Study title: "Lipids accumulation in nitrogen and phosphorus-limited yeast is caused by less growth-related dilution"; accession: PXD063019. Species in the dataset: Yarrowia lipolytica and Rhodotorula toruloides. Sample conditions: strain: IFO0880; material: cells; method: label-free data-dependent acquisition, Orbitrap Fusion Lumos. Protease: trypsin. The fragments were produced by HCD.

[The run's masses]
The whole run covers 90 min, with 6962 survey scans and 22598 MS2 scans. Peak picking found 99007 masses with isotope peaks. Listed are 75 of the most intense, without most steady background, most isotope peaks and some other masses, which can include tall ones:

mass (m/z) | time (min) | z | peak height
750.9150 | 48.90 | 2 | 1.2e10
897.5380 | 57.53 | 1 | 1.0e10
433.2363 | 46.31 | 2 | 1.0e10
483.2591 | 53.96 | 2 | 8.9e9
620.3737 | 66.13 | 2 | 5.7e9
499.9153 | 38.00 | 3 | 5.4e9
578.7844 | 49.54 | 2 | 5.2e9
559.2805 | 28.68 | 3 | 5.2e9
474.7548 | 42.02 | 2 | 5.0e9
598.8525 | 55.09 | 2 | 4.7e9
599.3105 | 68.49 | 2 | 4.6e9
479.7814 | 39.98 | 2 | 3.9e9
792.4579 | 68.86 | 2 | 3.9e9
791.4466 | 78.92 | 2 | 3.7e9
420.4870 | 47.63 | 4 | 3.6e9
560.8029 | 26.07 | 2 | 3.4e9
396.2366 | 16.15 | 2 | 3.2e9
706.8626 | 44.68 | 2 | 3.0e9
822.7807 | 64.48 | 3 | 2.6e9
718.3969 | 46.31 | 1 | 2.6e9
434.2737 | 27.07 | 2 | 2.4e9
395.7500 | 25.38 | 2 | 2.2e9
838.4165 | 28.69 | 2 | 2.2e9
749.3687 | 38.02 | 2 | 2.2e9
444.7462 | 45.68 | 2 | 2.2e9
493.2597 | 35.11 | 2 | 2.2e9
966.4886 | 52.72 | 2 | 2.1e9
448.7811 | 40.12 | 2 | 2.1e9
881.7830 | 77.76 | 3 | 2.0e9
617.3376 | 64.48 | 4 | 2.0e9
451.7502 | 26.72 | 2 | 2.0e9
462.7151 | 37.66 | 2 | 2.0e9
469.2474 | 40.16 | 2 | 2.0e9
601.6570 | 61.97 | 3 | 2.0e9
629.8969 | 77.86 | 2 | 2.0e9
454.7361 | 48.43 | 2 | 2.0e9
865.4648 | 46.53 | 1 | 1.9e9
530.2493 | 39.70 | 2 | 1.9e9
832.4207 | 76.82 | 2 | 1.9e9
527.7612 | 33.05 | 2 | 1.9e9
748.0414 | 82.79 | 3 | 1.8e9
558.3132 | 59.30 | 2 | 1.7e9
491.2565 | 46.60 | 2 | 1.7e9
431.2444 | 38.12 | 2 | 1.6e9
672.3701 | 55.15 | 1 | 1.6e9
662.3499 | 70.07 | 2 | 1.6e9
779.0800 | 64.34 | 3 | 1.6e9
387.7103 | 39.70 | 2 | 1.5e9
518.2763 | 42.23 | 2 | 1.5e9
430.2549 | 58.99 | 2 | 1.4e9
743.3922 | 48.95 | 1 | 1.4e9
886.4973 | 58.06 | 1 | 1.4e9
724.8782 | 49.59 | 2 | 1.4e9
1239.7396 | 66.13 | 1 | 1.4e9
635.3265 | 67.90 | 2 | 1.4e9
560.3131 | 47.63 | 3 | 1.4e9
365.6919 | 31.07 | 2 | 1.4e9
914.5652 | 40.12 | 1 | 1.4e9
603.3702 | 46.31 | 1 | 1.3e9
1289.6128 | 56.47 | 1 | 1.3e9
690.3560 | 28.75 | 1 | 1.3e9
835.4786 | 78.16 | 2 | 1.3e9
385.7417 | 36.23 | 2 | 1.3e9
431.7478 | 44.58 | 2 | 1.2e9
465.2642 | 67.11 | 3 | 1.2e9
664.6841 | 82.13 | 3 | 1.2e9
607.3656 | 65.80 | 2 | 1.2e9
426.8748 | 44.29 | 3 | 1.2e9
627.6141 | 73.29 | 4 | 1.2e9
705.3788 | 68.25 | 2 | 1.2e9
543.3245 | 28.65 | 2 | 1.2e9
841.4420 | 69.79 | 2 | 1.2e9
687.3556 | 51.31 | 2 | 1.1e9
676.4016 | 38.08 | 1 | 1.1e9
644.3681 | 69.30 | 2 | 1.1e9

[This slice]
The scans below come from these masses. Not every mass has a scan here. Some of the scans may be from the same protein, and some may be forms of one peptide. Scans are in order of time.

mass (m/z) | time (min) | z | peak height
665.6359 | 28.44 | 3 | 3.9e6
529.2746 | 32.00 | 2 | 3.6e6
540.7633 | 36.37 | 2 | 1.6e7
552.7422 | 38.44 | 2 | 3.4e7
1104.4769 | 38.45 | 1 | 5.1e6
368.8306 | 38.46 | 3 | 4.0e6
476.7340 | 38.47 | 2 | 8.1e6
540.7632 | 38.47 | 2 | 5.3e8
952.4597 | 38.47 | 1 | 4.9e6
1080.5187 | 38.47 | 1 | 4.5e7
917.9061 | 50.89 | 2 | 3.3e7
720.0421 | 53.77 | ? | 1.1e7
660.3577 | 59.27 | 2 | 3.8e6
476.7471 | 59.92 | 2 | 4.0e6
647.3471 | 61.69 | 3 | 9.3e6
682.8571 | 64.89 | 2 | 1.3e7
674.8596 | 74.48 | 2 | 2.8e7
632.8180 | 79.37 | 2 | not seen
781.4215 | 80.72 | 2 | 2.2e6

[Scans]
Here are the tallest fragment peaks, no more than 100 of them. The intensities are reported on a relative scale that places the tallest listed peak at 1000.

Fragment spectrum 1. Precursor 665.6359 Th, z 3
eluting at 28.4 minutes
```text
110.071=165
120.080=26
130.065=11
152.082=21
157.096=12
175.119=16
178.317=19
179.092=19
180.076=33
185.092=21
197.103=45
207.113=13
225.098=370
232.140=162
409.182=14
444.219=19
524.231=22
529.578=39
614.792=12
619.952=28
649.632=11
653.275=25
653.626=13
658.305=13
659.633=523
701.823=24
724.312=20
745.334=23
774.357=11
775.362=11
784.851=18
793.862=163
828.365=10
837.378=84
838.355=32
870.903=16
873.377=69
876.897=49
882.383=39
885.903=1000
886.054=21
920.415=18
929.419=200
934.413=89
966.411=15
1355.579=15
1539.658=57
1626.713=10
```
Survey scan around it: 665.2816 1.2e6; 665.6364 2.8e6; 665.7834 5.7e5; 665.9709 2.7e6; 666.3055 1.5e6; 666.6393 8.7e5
Possible peptides:
- HSPSPSSSSSGYSFRPDGR | near certain
Protein: BY PROTMAP: gi|647400449|emb|CDR45917.1| RHTO0S11e06326g1_1 [Rhodosporidium toruloides] (FGENESH: predicted gene_16.87, A0A0K3CRS2)
Fragment ions: 175.12 (y1); 232.14 (y2); 444.22 (y4); 614.79 (y11²⁺); 658.31 (y12²⁺); 701.82 (y13²⁺); 745.33 (y14²⁺); 793.86 (y15²⁺); 837.38 (y16²⁺); 885.90 (y17²⁺); 929.42 (y18²⁺); 619.95 (y18³⁺); 225.10 (b2); 409.18 (b4); 882.38 (b17²⁺); 784.85 (y15-H2O²⁺); 828.37 (y16-H2O²⁺); 876.90 (y17-H2O²⁺); 920.42 (y18-H2O²⁺); 873.38 (b17-H2O²⁺); 197.10 (a2); 659.63 (p-H2O³⁺); 157.10 (int. SP-CO); 185.09 (int. SP); 110.07 (immonium H); 120.08 (immonium F)
Further peaks fit a co-eluting peptide: FSEQNAEM(ox)MAR/2 at m/z 665.28, with 524.23 (y4); 653.28 (y5); 724.31 (y6); 838.36 (y7); 966.41 (y8)

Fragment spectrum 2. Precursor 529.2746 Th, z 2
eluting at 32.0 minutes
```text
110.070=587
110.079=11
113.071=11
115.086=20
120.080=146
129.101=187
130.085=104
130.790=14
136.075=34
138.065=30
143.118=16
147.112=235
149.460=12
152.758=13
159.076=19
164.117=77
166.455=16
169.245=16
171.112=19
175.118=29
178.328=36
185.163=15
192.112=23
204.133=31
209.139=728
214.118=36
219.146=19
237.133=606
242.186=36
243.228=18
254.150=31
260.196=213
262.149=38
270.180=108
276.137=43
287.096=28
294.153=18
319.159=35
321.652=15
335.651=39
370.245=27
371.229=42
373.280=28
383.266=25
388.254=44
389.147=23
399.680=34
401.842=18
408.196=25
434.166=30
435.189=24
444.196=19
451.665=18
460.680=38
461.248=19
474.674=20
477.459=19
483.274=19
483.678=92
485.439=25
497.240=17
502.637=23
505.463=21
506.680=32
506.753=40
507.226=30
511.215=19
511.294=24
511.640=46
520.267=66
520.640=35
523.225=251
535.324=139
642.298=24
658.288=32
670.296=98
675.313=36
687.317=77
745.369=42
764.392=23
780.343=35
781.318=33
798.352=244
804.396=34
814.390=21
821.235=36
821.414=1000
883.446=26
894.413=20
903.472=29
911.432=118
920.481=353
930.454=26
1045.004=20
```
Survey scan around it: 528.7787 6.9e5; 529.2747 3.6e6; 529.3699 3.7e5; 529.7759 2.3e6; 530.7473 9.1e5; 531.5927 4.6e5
Possible peptides:
- HVGNDFQLK | near certain
Protein: Helicase C-terminal domain-containing protein (AAT19DRAFT_11718, A0A2S9ZWD9)
Fragment ions: 147.11 (y1); 260.20 (y2); 388.25 (y3); 535.32 (y4); 764.39 (y6); 821.41 (y7); 920.48 (y8); 237.13 (b2); 294.15 (b3); 408.20 (b4); 523.23 (b5); 670.30 (b6); 335.65 (b6²⁺); 798.35 (b7); 399.68 (b7²⁺); 911.43 (b8); 129.10 (y1-H2O); 130.09 (y1-NH3); 242.19 (y2-H2O); 370.25 (y3-H2O); 371.23 (y3-NH3); 804.40 (y7-NH3); 780.34 (b7-H2O); 781.32 (b7-NH3); 894.41 (b8-NH3); 209.14 (a2); 642.30 (a6); 883.45 (a8); 520.27 (p-H2O²⁺); 287.10 (int. GND); 434.17 (int. GNDF); 110.07 (immonium H); 120.08 (immonium F)

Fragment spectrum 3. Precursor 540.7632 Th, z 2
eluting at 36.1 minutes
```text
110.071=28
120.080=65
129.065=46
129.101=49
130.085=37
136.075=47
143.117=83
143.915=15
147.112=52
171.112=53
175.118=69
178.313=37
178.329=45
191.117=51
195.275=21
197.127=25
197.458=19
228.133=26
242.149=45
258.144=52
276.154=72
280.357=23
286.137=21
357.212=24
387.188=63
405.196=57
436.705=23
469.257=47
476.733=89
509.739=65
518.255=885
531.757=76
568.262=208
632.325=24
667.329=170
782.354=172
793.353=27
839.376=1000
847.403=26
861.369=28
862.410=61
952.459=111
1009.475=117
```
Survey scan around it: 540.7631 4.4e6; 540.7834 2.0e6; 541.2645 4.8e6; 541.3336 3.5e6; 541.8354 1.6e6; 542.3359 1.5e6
Possible peptides:
- AGLGDVYEEK | near certain
Protein: Acireductone dioxygenase (ADI1, A0A511KBC2)
Fragment ions: 147.11 (y1); 276.15 (y2); 405.20 (y3); 568.26 (y4); 667.33 (y5); 782.35 (y6); 839.38 (y7); 952.46 (y8); 476.73 (y8²⁺); 1009.48 (y9); 129.07 (b2); 242.15 (b3); 129.10 (y1-H2O); 130.09 (y1-NH3); 258.14 (y2-H2O); 387.19 (y3-H2O); 531.76 (p-H2O²⁺); 143.12 (int. GL-CO); 171.11 (int. GL); 228.13 (int. GLG); 286.14 (int. LGD); 136.08 (immonium Y)

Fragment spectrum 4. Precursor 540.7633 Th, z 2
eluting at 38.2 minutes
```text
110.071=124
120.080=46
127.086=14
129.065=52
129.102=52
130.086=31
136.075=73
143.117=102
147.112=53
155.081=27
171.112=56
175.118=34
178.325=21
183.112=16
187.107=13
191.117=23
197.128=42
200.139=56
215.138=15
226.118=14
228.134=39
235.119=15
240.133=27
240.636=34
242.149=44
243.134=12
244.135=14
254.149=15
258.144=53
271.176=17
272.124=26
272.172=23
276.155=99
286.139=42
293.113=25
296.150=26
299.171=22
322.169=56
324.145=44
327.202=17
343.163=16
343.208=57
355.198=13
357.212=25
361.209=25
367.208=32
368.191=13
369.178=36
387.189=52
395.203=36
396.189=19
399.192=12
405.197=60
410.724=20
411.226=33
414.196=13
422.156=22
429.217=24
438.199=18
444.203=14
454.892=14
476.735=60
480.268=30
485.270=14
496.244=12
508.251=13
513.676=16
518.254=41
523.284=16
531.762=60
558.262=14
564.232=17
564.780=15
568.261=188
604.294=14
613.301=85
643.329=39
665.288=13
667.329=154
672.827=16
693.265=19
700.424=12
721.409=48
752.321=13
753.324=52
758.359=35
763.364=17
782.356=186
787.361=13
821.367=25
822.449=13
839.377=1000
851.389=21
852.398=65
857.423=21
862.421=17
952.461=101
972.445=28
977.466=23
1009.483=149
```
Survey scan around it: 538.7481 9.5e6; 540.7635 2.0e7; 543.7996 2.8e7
The same precursor as scan 3, but 2 min later. The peaks in common include scan 3's y3, y4, y5, y6, y7, y8, y8²⁺ and y9.
Possible peptides:
- AGLGDVYEEK | near certain
Protein: Acireductone dioxygenase (ADI1, A0A511KBC2)
Fragment ions: 147.11 (y1); 276.16 (y2); 405.20 (y3); 568.26 (y4); 667.33 (y5); 782.36 (y6); 839.38 (y7); 952.46 (y8); 476.74 (y8²⁺); 1009.48 (y9); 129.07 (b2); 242.15 (b3); 299.17 (b4); 414.20 (b5); 129.10 (y1-H2O); 130.09 (y1-NH3); 258.14 (y2-H2O); 387.19 (y3-H2O); 821.37 (y7-H2O); 496.24 (y9-H2O²⁺); 396.19 (b5-H2O); 787.36 (b8-H2O); 271.18 (a4); 531.76 (p-H2O²⁺); 143.12 (int. GL-CO); 171.11 (int. GL); 228.13 (int. GLG); 272.12 (int. GDV); 286.14 (int. LGD); 293.11 (int. YE); 343.16 (int. GLGD); 422.16 (int. YEE); 136.08 (immonium Y)

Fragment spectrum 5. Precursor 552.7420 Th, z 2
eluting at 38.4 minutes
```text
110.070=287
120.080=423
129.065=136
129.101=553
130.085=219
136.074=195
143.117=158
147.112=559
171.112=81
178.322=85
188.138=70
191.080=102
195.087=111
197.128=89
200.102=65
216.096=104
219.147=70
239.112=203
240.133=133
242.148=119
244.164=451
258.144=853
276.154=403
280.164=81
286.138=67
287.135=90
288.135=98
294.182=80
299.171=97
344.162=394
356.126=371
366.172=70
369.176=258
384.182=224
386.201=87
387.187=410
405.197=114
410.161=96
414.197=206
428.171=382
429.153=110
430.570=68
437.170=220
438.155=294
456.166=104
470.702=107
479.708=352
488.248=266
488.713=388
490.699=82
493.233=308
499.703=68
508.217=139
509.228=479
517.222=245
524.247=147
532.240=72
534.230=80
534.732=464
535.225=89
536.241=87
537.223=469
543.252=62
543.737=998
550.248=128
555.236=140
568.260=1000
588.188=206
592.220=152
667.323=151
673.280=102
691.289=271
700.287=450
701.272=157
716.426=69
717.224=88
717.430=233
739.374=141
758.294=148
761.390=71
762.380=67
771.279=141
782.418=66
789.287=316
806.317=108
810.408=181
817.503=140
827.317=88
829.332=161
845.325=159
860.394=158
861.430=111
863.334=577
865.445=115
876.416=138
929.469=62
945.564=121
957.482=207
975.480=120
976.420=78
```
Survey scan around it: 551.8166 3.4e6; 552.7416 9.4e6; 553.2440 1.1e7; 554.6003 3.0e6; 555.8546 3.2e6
Against scan 4, this peptide measures about 23.96 Da heavier. Shared peaks include scan 4's b2, b3, b4, y1, y2, y3, y4 and y5. Shifted by that mass, divided by the ion's charge: scan 4's b5 to 438.16, y6 to 806.32, y7 to 863.33, y8 to 976.42, y8²⁺ to 488.71.
Possible peptides:
- AGLGDVYEEK with an aluminium ion in place of three protons (+23.958 Da); the site is not settled | very likely
Protein: Acireductone dioxygenase (ADI1, A0A511KBC2)
Fragment ions: 147.11 (y1); 276.15 (y2); 405.20 (y3); 568.26 (y4); 667.32 (y5); 806.32 (y6); 863.33 (y7); 976.42 (y8); 488.71 (y8²⁺); 517.22 (y9²⁺); 129.07 (b2); 242.15 (b3); 299.17 (b4); 438.16 (b5); 537.22 (b6); 700.29 (b7); 829.33 (b8); 129.10 (y1-H2O); 130.09 (y1-NH3); 258.14 (y2-H2O); 387.19 (y3-H2O); 550.25 (y4-H2O); 789.29 (y6-NH3); 845.33 (y7-H2O); 479.71 (y8-H2O²⁺); 508.22 (y9-H2O²⁺); 410.16 (a5); 509.23 (a6); 543.74 (p-H2O²⁺); 143.12 (int. GL-CO); 171.11 (int. GL); 136.07 (immonium Y)

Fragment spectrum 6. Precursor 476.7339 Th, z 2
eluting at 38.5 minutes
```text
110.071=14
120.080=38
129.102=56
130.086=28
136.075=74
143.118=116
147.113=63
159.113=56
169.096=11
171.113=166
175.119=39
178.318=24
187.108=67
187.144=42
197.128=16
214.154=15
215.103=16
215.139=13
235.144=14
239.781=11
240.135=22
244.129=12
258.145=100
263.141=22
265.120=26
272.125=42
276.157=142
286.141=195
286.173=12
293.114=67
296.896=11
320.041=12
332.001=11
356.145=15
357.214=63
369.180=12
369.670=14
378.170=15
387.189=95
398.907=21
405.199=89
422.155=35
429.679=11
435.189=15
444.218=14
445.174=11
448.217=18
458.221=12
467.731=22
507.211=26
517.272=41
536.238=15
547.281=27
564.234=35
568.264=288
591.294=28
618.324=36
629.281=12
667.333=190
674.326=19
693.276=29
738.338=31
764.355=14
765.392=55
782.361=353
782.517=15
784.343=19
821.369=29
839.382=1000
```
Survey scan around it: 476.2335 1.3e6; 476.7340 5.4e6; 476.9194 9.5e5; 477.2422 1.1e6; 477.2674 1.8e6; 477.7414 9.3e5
Against scan 3, the neutral mass is about 128.06 Da lighter. Shared peaks include that scan's y1, y2, y3, y4, y5, y6 and y7.
Possible peptides:
- LGDVYEEK | near certain
Protein: Acireductone dioxygenase (ADI1, A0A511KBC2)
Fragment ions: 147.11 (y1); 276.16 (y2); 405.20 (y3); 568.26 (y4); 667.33 (y5); 782.36 (y6); 839.38 (y7); 171.11 (b2); 286.14 (b3); 129.10 (y1-H2O); 130.09 (y1-NH3); 387.19 (y3-H2O); 764.36 (y6-H2O); 821.37 (y7-H2O); 143.12 (a2); 258.15 (a3); 467.73 (p-H2O²⁺); 187.11 (int. DV-CO); 215.10 (int. DV); 235.14 (int. VY-CO); 263.14 (int. VY); 265.12 (int. YE-CO); 272.13 (int. GDV); 293.11 (int. YE); 378.17 (int. DVY); 422.16 (int. YEE); 435.19 (int. GDVY); 507.21 (int. DVYE); 136.08 (immonium Y)

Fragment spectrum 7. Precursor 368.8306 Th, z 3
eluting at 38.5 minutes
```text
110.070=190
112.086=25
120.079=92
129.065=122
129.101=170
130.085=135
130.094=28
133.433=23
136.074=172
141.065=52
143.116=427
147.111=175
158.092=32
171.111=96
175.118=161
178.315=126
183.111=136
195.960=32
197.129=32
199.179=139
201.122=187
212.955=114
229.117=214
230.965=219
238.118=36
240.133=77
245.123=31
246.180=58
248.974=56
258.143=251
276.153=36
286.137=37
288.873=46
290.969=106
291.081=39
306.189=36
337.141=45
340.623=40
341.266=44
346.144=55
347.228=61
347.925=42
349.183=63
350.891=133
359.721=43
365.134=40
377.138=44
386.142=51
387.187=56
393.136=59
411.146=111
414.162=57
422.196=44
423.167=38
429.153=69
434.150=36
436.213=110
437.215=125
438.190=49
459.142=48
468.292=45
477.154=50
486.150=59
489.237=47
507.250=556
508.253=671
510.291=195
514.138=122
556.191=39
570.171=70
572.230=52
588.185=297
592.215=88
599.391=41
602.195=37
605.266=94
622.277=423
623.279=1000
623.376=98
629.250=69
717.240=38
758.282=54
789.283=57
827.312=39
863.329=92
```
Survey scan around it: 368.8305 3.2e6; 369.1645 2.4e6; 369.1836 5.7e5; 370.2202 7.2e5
Possible peptides:
- AGLGDVYEEK and an aluminium ion in place of three protons (+23.958 Da), position not fixed by the fragments | toss-up
Protein: Acireductone dioxygenase (ADI1, A0A511KBC2), if the peptide is right
Fragment ions: 147.11 (y1); 276.15 (y2); 429.15 (y3); 592.22 (y4); 346.14 (y5²⁺); 863.33 (y7); 129.07 (b2); 129.10 (y1-H2O); 130.09 (y1-NH3); 258.14 (y2-H2O); 411.15 (y3-H2O); 337.14 (y5-H2O²⁺); 789.28 (y6-NH3); 423.17 (y7-H2O²⁺); 136.07 (immonium Y)

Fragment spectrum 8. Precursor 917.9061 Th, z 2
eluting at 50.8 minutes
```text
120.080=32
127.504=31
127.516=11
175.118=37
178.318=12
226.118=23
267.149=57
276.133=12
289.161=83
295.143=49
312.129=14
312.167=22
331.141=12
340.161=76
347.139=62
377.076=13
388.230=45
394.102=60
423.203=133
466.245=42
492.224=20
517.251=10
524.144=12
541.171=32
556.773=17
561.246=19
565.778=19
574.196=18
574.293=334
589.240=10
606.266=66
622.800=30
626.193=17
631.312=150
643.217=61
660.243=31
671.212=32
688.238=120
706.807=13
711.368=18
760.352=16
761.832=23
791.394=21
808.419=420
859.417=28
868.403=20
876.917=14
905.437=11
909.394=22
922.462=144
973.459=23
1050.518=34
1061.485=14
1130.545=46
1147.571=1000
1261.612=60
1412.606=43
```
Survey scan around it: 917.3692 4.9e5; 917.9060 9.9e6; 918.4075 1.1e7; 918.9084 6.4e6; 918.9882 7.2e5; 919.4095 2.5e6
Possible peptides: not identified

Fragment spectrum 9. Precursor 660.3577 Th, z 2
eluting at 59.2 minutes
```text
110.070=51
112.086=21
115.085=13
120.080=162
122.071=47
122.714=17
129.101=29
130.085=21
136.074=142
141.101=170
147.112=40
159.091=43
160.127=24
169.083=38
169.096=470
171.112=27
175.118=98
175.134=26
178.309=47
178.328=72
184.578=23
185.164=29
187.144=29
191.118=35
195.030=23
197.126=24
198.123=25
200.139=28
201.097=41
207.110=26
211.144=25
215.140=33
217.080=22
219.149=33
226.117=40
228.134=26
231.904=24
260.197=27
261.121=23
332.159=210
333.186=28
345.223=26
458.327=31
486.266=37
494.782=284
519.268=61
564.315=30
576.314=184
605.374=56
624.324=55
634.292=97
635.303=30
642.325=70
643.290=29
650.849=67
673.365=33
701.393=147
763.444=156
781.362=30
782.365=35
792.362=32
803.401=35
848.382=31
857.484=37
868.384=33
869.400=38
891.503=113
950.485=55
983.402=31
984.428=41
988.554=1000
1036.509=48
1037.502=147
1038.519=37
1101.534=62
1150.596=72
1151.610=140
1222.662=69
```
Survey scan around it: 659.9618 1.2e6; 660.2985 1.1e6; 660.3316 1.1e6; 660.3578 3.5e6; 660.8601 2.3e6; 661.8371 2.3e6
Possible peptides:
- PAYPQSAFLVAR | near certain
Protein: Proteophosphoglycan ppg4 (FGENESH: predicted gene_6.49, A0A0K3CJA1)
Fragment ions: 175.12 (y1); 345.22 (y3); 605.37 (y5); 763.44 (y7); 891.50 (y8); 988.55 (y9); 494.78 (y9²⁺); 1151.61 (y10); 576.31 (y10²⁺); 1222.66 (y11); 169.10 (b2); 332.16 (b3); 486.27 (y9-NH3²⁺); 141.10 (a2); 171.11 (int. VA); 198.12 (int. PQ-CO); 226.12 (int. PQ); 261.12 (int. YP); 112.09 (immonium R-NH3); 120.08 (immonium F); 136.07 (immonium Y)

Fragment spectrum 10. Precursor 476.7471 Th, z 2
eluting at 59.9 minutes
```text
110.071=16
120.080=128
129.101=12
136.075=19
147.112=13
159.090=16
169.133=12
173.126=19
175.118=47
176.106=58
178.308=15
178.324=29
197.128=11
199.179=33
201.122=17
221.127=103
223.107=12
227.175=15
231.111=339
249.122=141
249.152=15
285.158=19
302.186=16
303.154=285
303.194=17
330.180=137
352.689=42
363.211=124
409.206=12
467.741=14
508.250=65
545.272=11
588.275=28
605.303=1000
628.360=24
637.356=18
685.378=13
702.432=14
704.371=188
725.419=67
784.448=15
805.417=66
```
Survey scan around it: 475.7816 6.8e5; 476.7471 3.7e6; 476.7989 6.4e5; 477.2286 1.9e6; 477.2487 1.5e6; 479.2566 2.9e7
Possible peptides:
- FTVPGFER | very likely
Protein: Helicase C-terminal domain-containing protein (AAT19DRAFT_11718, A0A2S9ZWD9)
Fragment ions: 175.12 (y1); 508.25 (y4); 605.30 (y5); 303.15 (y5²⁺); 704.37 (y6); 352.69 (y6²⁺); 805.42 (y7); 249.12 (b2); 588.28 (y5-NH3); 231.11 (b2-H2O); 330.18 (b3-H2O); 221.13 (a2); 467.74 (p-H2O²⁺); 169.13 (int. VP-CO); 173.13 (int. TV-CO); 197.13 (int. VP); 201.12 (int. TV); 120.08 (immonium F)

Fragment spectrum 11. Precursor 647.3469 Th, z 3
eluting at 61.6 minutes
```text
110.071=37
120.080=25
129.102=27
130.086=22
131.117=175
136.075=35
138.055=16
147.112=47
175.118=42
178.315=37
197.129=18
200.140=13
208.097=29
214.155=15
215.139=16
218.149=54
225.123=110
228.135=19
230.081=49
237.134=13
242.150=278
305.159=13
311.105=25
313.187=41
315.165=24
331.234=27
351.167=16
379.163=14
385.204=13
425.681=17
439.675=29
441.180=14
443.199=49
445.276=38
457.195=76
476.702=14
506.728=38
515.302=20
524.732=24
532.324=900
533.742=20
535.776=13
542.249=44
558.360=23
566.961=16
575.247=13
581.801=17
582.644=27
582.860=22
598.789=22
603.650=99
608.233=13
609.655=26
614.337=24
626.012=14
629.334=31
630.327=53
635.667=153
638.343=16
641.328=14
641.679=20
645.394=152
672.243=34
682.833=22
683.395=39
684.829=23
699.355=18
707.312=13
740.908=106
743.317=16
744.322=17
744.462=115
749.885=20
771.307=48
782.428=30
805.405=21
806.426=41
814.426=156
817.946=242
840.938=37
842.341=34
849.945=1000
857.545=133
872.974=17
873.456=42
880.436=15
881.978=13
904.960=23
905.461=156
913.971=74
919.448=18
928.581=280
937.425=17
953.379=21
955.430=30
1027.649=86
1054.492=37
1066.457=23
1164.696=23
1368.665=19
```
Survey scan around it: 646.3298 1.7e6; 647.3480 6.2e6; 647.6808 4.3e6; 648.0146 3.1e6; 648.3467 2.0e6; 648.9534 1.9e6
Possible peptides:
- LQAM(ox)DNSHVALVSLNLAK | near certain
Protein: DNA sliding clamp PCNA (AAT19DRAFT_16318, A0A2T0A2Z8)
Fragment ions: 147.11 (y1); 218.15 (y2); 331.23 (y3); 445.28 (y4); 558.36 (y5); 645.39 (y6); 744.46 (y7); 857.55 (y8); 928.58 (y9); 1027.65 (y10); 582.86 (y11²⁺); 683.40 (y13²⁺); 740.91 (y14²⁺); 814.43 (y15²⁺); 849.95 (y16²⁺); 913.97 (y17²⁺); 609.66 (y17³⁺); 242.15 (b2); 313.19 (b3); 575.25 (b5); 457.20 (b8²⁺); 506.73 (b9²⁺); 542.25 (b10²⁺); 598.79 (b11²⁺); 805.41 (b15²⁺); 129.10 (y1-H2O); 130.09 (y1-NH3); 200.14 (y2-H2O); 782.43 (y15-CH4SO²⁺); 817.95 (y16-CH4SO²⁺); 840.94 (y16-H2O²⁺); 881.98 (y17-CH4SO²⁺); 904.96 (y17-H2O²⁺); 905.46 (y17-NH3²⁺); 225.12 (b2-NH3); 443.20 (b4-NH3); 1066.46 (b10-NH3); 682.83 (b13-H2O²⁺); 214.16 (a2); 626.01 (p-CH4SO³⁺); 228.14 (int. LN); 237.13 (int. HV); 315.17 (int. SLN); 110.07 (immonium H)

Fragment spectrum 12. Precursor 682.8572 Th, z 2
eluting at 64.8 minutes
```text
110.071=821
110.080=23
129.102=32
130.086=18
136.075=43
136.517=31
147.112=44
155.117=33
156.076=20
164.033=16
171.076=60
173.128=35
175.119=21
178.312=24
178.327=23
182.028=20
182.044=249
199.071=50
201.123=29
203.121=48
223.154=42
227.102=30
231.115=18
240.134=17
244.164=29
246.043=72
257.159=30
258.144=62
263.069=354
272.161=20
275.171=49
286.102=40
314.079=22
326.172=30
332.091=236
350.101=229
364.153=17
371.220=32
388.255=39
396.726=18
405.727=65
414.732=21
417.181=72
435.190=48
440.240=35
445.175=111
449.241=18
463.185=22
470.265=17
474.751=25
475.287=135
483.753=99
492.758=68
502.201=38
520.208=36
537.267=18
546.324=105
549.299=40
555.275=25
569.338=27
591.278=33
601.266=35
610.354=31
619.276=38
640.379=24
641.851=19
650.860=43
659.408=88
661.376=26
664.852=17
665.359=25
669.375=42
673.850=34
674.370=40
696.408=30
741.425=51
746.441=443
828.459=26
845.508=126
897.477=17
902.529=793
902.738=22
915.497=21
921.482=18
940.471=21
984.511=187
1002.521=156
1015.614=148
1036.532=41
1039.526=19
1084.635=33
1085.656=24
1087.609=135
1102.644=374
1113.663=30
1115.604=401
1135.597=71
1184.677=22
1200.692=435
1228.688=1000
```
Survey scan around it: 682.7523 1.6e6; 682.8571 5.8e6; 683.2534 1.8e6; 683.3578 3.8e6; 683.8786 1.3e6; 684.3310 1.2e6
Possible peptides:
- DM(ox)SLGVSLASLQK | near certain
Protein: DNA sliding clamp PCNA (AAT19DRAFT_16318, A0A2T0A2Z8)
Fragment ions: 147.11 (y1); 275.17 (y2); 388.26 (y3); 475.29 (y4); 546.32 (y5); 659.41 (y6); 746.44 (y7); 845.51 (y8); 902.53 (y9); 1015.61 (y10); 1102.64 (y11); 263.07 (b2); 350.10 (b3); 463.19 (b4); 520.21 (b5); 619.28 (b6); 129.10 (y1-H2O); 130.09 (y1-NH3); 257.16 (y2-H2O); 258.14 (y2-NH3); 1084.64 (y11-H2O); 199.07 (b2-CH4SO); 286.10 (b3-CH4SO); 332.09 (b3-H2O); 445.18 (b4-H2O); 502.20 (b5-H2O); 555.28 (b6-CH4SO); 601.27 (b6-H2O); 435.19 (a4); 591.28 (a6); 650.86 (p-CH4SO²⁺); 673.85 (p-H2O²⁺); 272.16 (int. SLA)

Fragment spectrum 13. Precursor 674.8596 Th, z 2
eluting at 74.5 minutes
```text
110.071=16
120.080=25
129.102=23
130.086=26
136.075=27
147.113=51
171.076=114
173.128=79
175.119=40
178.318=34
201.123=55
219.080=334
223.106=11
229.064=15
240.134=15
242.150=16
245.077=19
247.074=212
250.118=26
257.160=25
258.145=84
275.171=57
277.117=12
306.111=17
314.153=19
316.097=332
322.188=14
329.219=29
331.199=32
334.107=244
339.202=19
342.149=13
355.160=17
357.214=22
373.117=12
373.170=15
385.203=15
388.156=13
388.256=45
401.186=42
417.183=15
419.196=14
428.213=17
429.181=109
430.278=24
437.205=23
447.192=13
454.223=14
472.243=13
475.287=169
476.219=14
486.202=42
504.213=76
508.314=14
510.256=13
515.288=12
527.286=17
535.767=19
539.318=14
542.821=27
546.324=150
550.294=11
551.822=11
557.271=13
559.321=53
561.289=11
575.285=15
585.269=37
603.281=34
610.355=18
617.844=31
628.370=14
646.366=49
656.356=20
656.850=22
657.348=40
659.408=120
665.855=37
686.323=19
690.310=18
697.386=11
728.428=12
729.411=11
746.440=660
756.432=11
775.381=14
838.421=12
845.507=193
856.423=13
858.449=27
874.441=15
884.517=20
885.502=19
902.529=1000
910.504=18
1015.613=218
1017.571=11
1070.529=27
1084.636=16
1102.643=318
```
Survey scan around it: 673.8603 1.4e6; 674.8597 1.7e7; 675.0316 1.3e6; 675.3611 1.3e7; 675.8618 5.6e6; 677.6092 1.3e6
Relative to scan 12, the neutral mass is about 16.00 Da lighter. Shared peaks include that scan's y4, y5, y6, y7, y8, y9, y10 and y11. Shifted by that mass: that scan's b2 to 247.07, b3 to 334.11, b4 to 447.19, b5 to 504.21, b6 to 603.28.
Possible peptides:
- DMSLGVSLASLQK | near certain
Protein: DNA sliding clamp PCNA (AAT19DRAFT_16318, A0A2T0A2Z8)
Fragment ions: 147.11 (y1); 275.17 (y2); 388.26 (y3); 475.29 (y4); 546.32 (y5); 659.41 (y6); 746.44 (y7); 845.51 (y8); 902.53 (y9); 1015.61 (y10); 508.31 (y10²⁺); 1102.64 (y11); 551.82 (y11²⁺); 247.07 (b2); 334.11 (b3); 447.19 (b4); 504.21 (b5); 603.28 (b6); 690.31 (b7); 874.44 (b9); 129.10 (y1-H2O); 130.09 (y1-NH3); 257.16 (y2-H2O); 258.15 (y2-NH3); 728.43 (y7-H2O); 729.41 (y7-NH3); 884.52 (y9-H2O); 885.50 (y9-NH3); 1084.64 (y11-H2O); 542.82 (y11-H2O²⁺); 229.06 (b2-H2O); 316.10 (b3-H2O); 429.18 (b4-H2O); 486.20 (b5-H2O); 585.27 (b6-H2O); 856.42 (b9-H2O); 219.08 (a2); 306.11 (a3); 419.20 (a4); 476.22 (a5); 575.29 (a6); 665.86 (p-H2O²⁺); 173.13 (int. SL-CO); 201.12 (int. SL); 242.15 (int. LQ); 357.21 (int. SLGV)

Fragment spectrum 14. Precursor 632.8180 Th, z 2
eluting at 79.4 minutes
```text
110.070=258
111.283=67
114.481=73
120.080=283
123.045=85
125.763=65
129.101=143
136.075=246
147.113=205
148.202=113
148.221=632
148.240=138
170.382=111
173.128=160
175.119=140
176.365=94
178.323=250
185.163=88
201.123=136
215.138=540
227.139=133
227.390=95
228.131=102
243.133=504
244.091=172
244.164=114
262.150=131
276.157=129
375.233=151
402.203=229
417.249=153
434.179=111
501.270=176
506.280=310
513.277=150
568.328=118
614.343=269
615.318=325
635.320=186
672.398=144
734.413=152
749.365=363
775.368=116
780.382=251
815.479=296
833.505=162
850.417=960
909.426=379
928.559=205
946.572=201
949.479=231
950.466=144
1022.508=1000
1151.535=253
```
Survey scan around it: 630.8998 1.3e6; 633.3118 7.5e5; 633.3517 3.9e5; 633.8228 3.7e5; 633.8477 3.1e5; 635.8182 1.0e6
Possible peptides:
- LELEDFLEEK | very likely
Protein: Helicase C-terminal domain-containing protein (AAT19DRAFT_11718, A0A2S9ZWD9)
Fragment ions: 147.11 (y1); 276.16 (y2); 780.38 (y6); 909.43 (y7); 1022.51 (y8); 243.13 (b2); 129.10 (y1-H2O); 215.14 (a2); 120.08 (immonium F)

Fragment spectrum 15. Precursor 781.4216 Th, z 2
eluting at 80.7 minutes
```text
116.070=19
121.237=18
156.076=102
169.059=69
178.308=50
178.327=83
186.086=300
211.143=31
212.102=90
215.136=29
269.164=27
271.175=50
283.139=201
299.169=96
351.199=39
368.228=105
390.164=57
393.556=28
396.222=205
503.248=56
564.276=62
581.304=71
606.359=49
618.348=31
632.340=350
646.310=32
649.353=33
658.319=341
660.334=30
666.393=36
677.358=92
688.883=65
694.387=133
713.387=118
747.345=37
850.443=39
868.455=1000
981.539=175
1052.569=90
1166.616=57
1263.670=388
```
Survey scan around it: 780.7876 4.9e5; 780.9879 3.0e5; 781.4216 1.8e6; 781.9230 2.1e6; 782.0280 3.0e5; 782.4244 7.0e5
Possible peptides:
- ANLPNALPLPYELH | near certain
Protein: Conserved oligomeric Golgi complex subunit 5 (FGENESH: predicted gene_11.326, A0A0K3CJW8)
Fragment ions: 156.08 (y1); 269.16 (y2); 658.32 (y5); 868.46 (y7); 981.54 (y8); 1052.57 (y9); 1166.62 (y10); 1263.67 (y11); 632.34 (y11²⁺); 688.88 (y12²⁺); 186.09 (b2); 299.17 (b3); 396.22 (b4); 581.30 (b6); 694.39 (b7); 850.44 (y7-H2O); 169.06 (b2-NH3); 564.28 (b6-NH3); 677.36 (b7-NH3); 271.18 (a3); 368.23 (a4); 666.39 (a7); 211.14 (int. LP); 212.10 (int. PN); 283.14 (int. PNA); 390.16 (int. PYE); 503.25 (int. LPYE); 606.36 (int. PNALPL); 713.39 (int. PLPYEL)

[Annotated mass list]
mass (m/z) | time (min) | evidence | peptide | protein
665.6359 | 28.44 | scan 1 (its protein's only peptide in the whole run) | HSPSPSSSSSGYSFRPDGR | BY PROTMAP: gi|647400449|emb|CDR45917.1| RHTO0S11e06326g1_1 [Rhodosporidium toruloides] (A0A0K3CRS2) (rests on one peptide)
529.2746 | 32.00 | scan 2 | HVGNDFQLK | Helicase C-terminal domain-containing protein (A0A2S9ZWD9)
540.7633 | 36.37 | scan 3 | AGLGDVYEEK | ADI1
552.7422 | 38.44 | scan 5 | AGLGDVYEEK + an aluminium ion in place of three protons (+23.958 Da) (site open) | ADI1
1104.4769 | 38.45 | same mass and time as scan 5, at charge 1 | AGLGDVYEEK plus an aluminium ion in place of three protons (+23.958 Da), site not determined | ADI1
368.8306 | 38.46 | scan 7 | AGLGDVYEEK, carrying an aluminium ion in place of three protons (+23.958 Da) at an undetermined site (only a guess) | ADI1, if the peptide is right
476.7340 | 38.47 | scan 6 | LGDVYEEK | ADI1
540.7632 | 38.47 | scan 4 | AGLGDVYEEK | ADI1
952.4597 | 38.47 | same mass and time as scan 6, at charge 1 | LGDVYEEK | ADI1
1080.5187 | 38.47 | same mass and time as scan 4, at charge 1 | AGLGDVYEEK | ADI1
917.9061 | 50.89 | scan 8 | unknown | -
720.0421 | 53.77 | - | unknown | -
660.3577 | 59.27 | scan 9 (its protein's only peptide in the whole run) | PAYPQSAFLVAR | Proteophosphoglycan ppg4 (A0A0K3CJA1) (rests on one peptide)
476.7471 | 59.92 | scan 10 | FTVPGFER | Helicase C-terminal domain-containing protein (A0A2S9ZWD9)
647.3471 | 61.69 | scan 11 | LQAM(ox)DNSHVALVSLNLAK | DNA sliding clamp PCNA (A0A2T0A2Z8)
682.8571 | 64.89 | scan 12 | DM(ox)SLGVSLASLQK | DNA sliding clamp PCNA (A0A2T0A2Z8)
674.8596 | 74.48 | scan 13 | DMSLGVSLASLQK | DNA sliding clamp PCNA (A0A2T0A2Z8)
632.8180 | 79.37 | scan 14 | LELEDFLEEK | Helicase C-terminal domain-containing protein (A0A2S9ZWD9)
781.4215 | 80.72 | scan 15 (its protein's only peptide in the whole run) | ANLPNALPLPYELH | Conserved oligomeric Golgi complex subunit 5 (A0A0K3CJW8) (rests on one peptide)

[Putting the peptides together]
- Scans 2, 10 and 14: 3 peptides of Helicase C-terminal domain-containing protein (AAT19DRAFT_11718, A0A2S9ZWD9). These scans cover residues 622-629, 777-786 and 1021-1029 of its 2424 residues.
- Scans 3, 4, 5 and 6: 2 peptides of Acireductone dioxygenase (ADI1, A0A511KBC2). These scans cover residues 64-73 of its 173 residues. Scan 7 may belong here too.
- Scans 11, 12 and 13: 2 peptides of DNA sliding clamp PCNA (AAT19DRAFT_16318, A0A2T0A2Z8). These scans cover residues 37-54 and 65-77 of its 390 residues.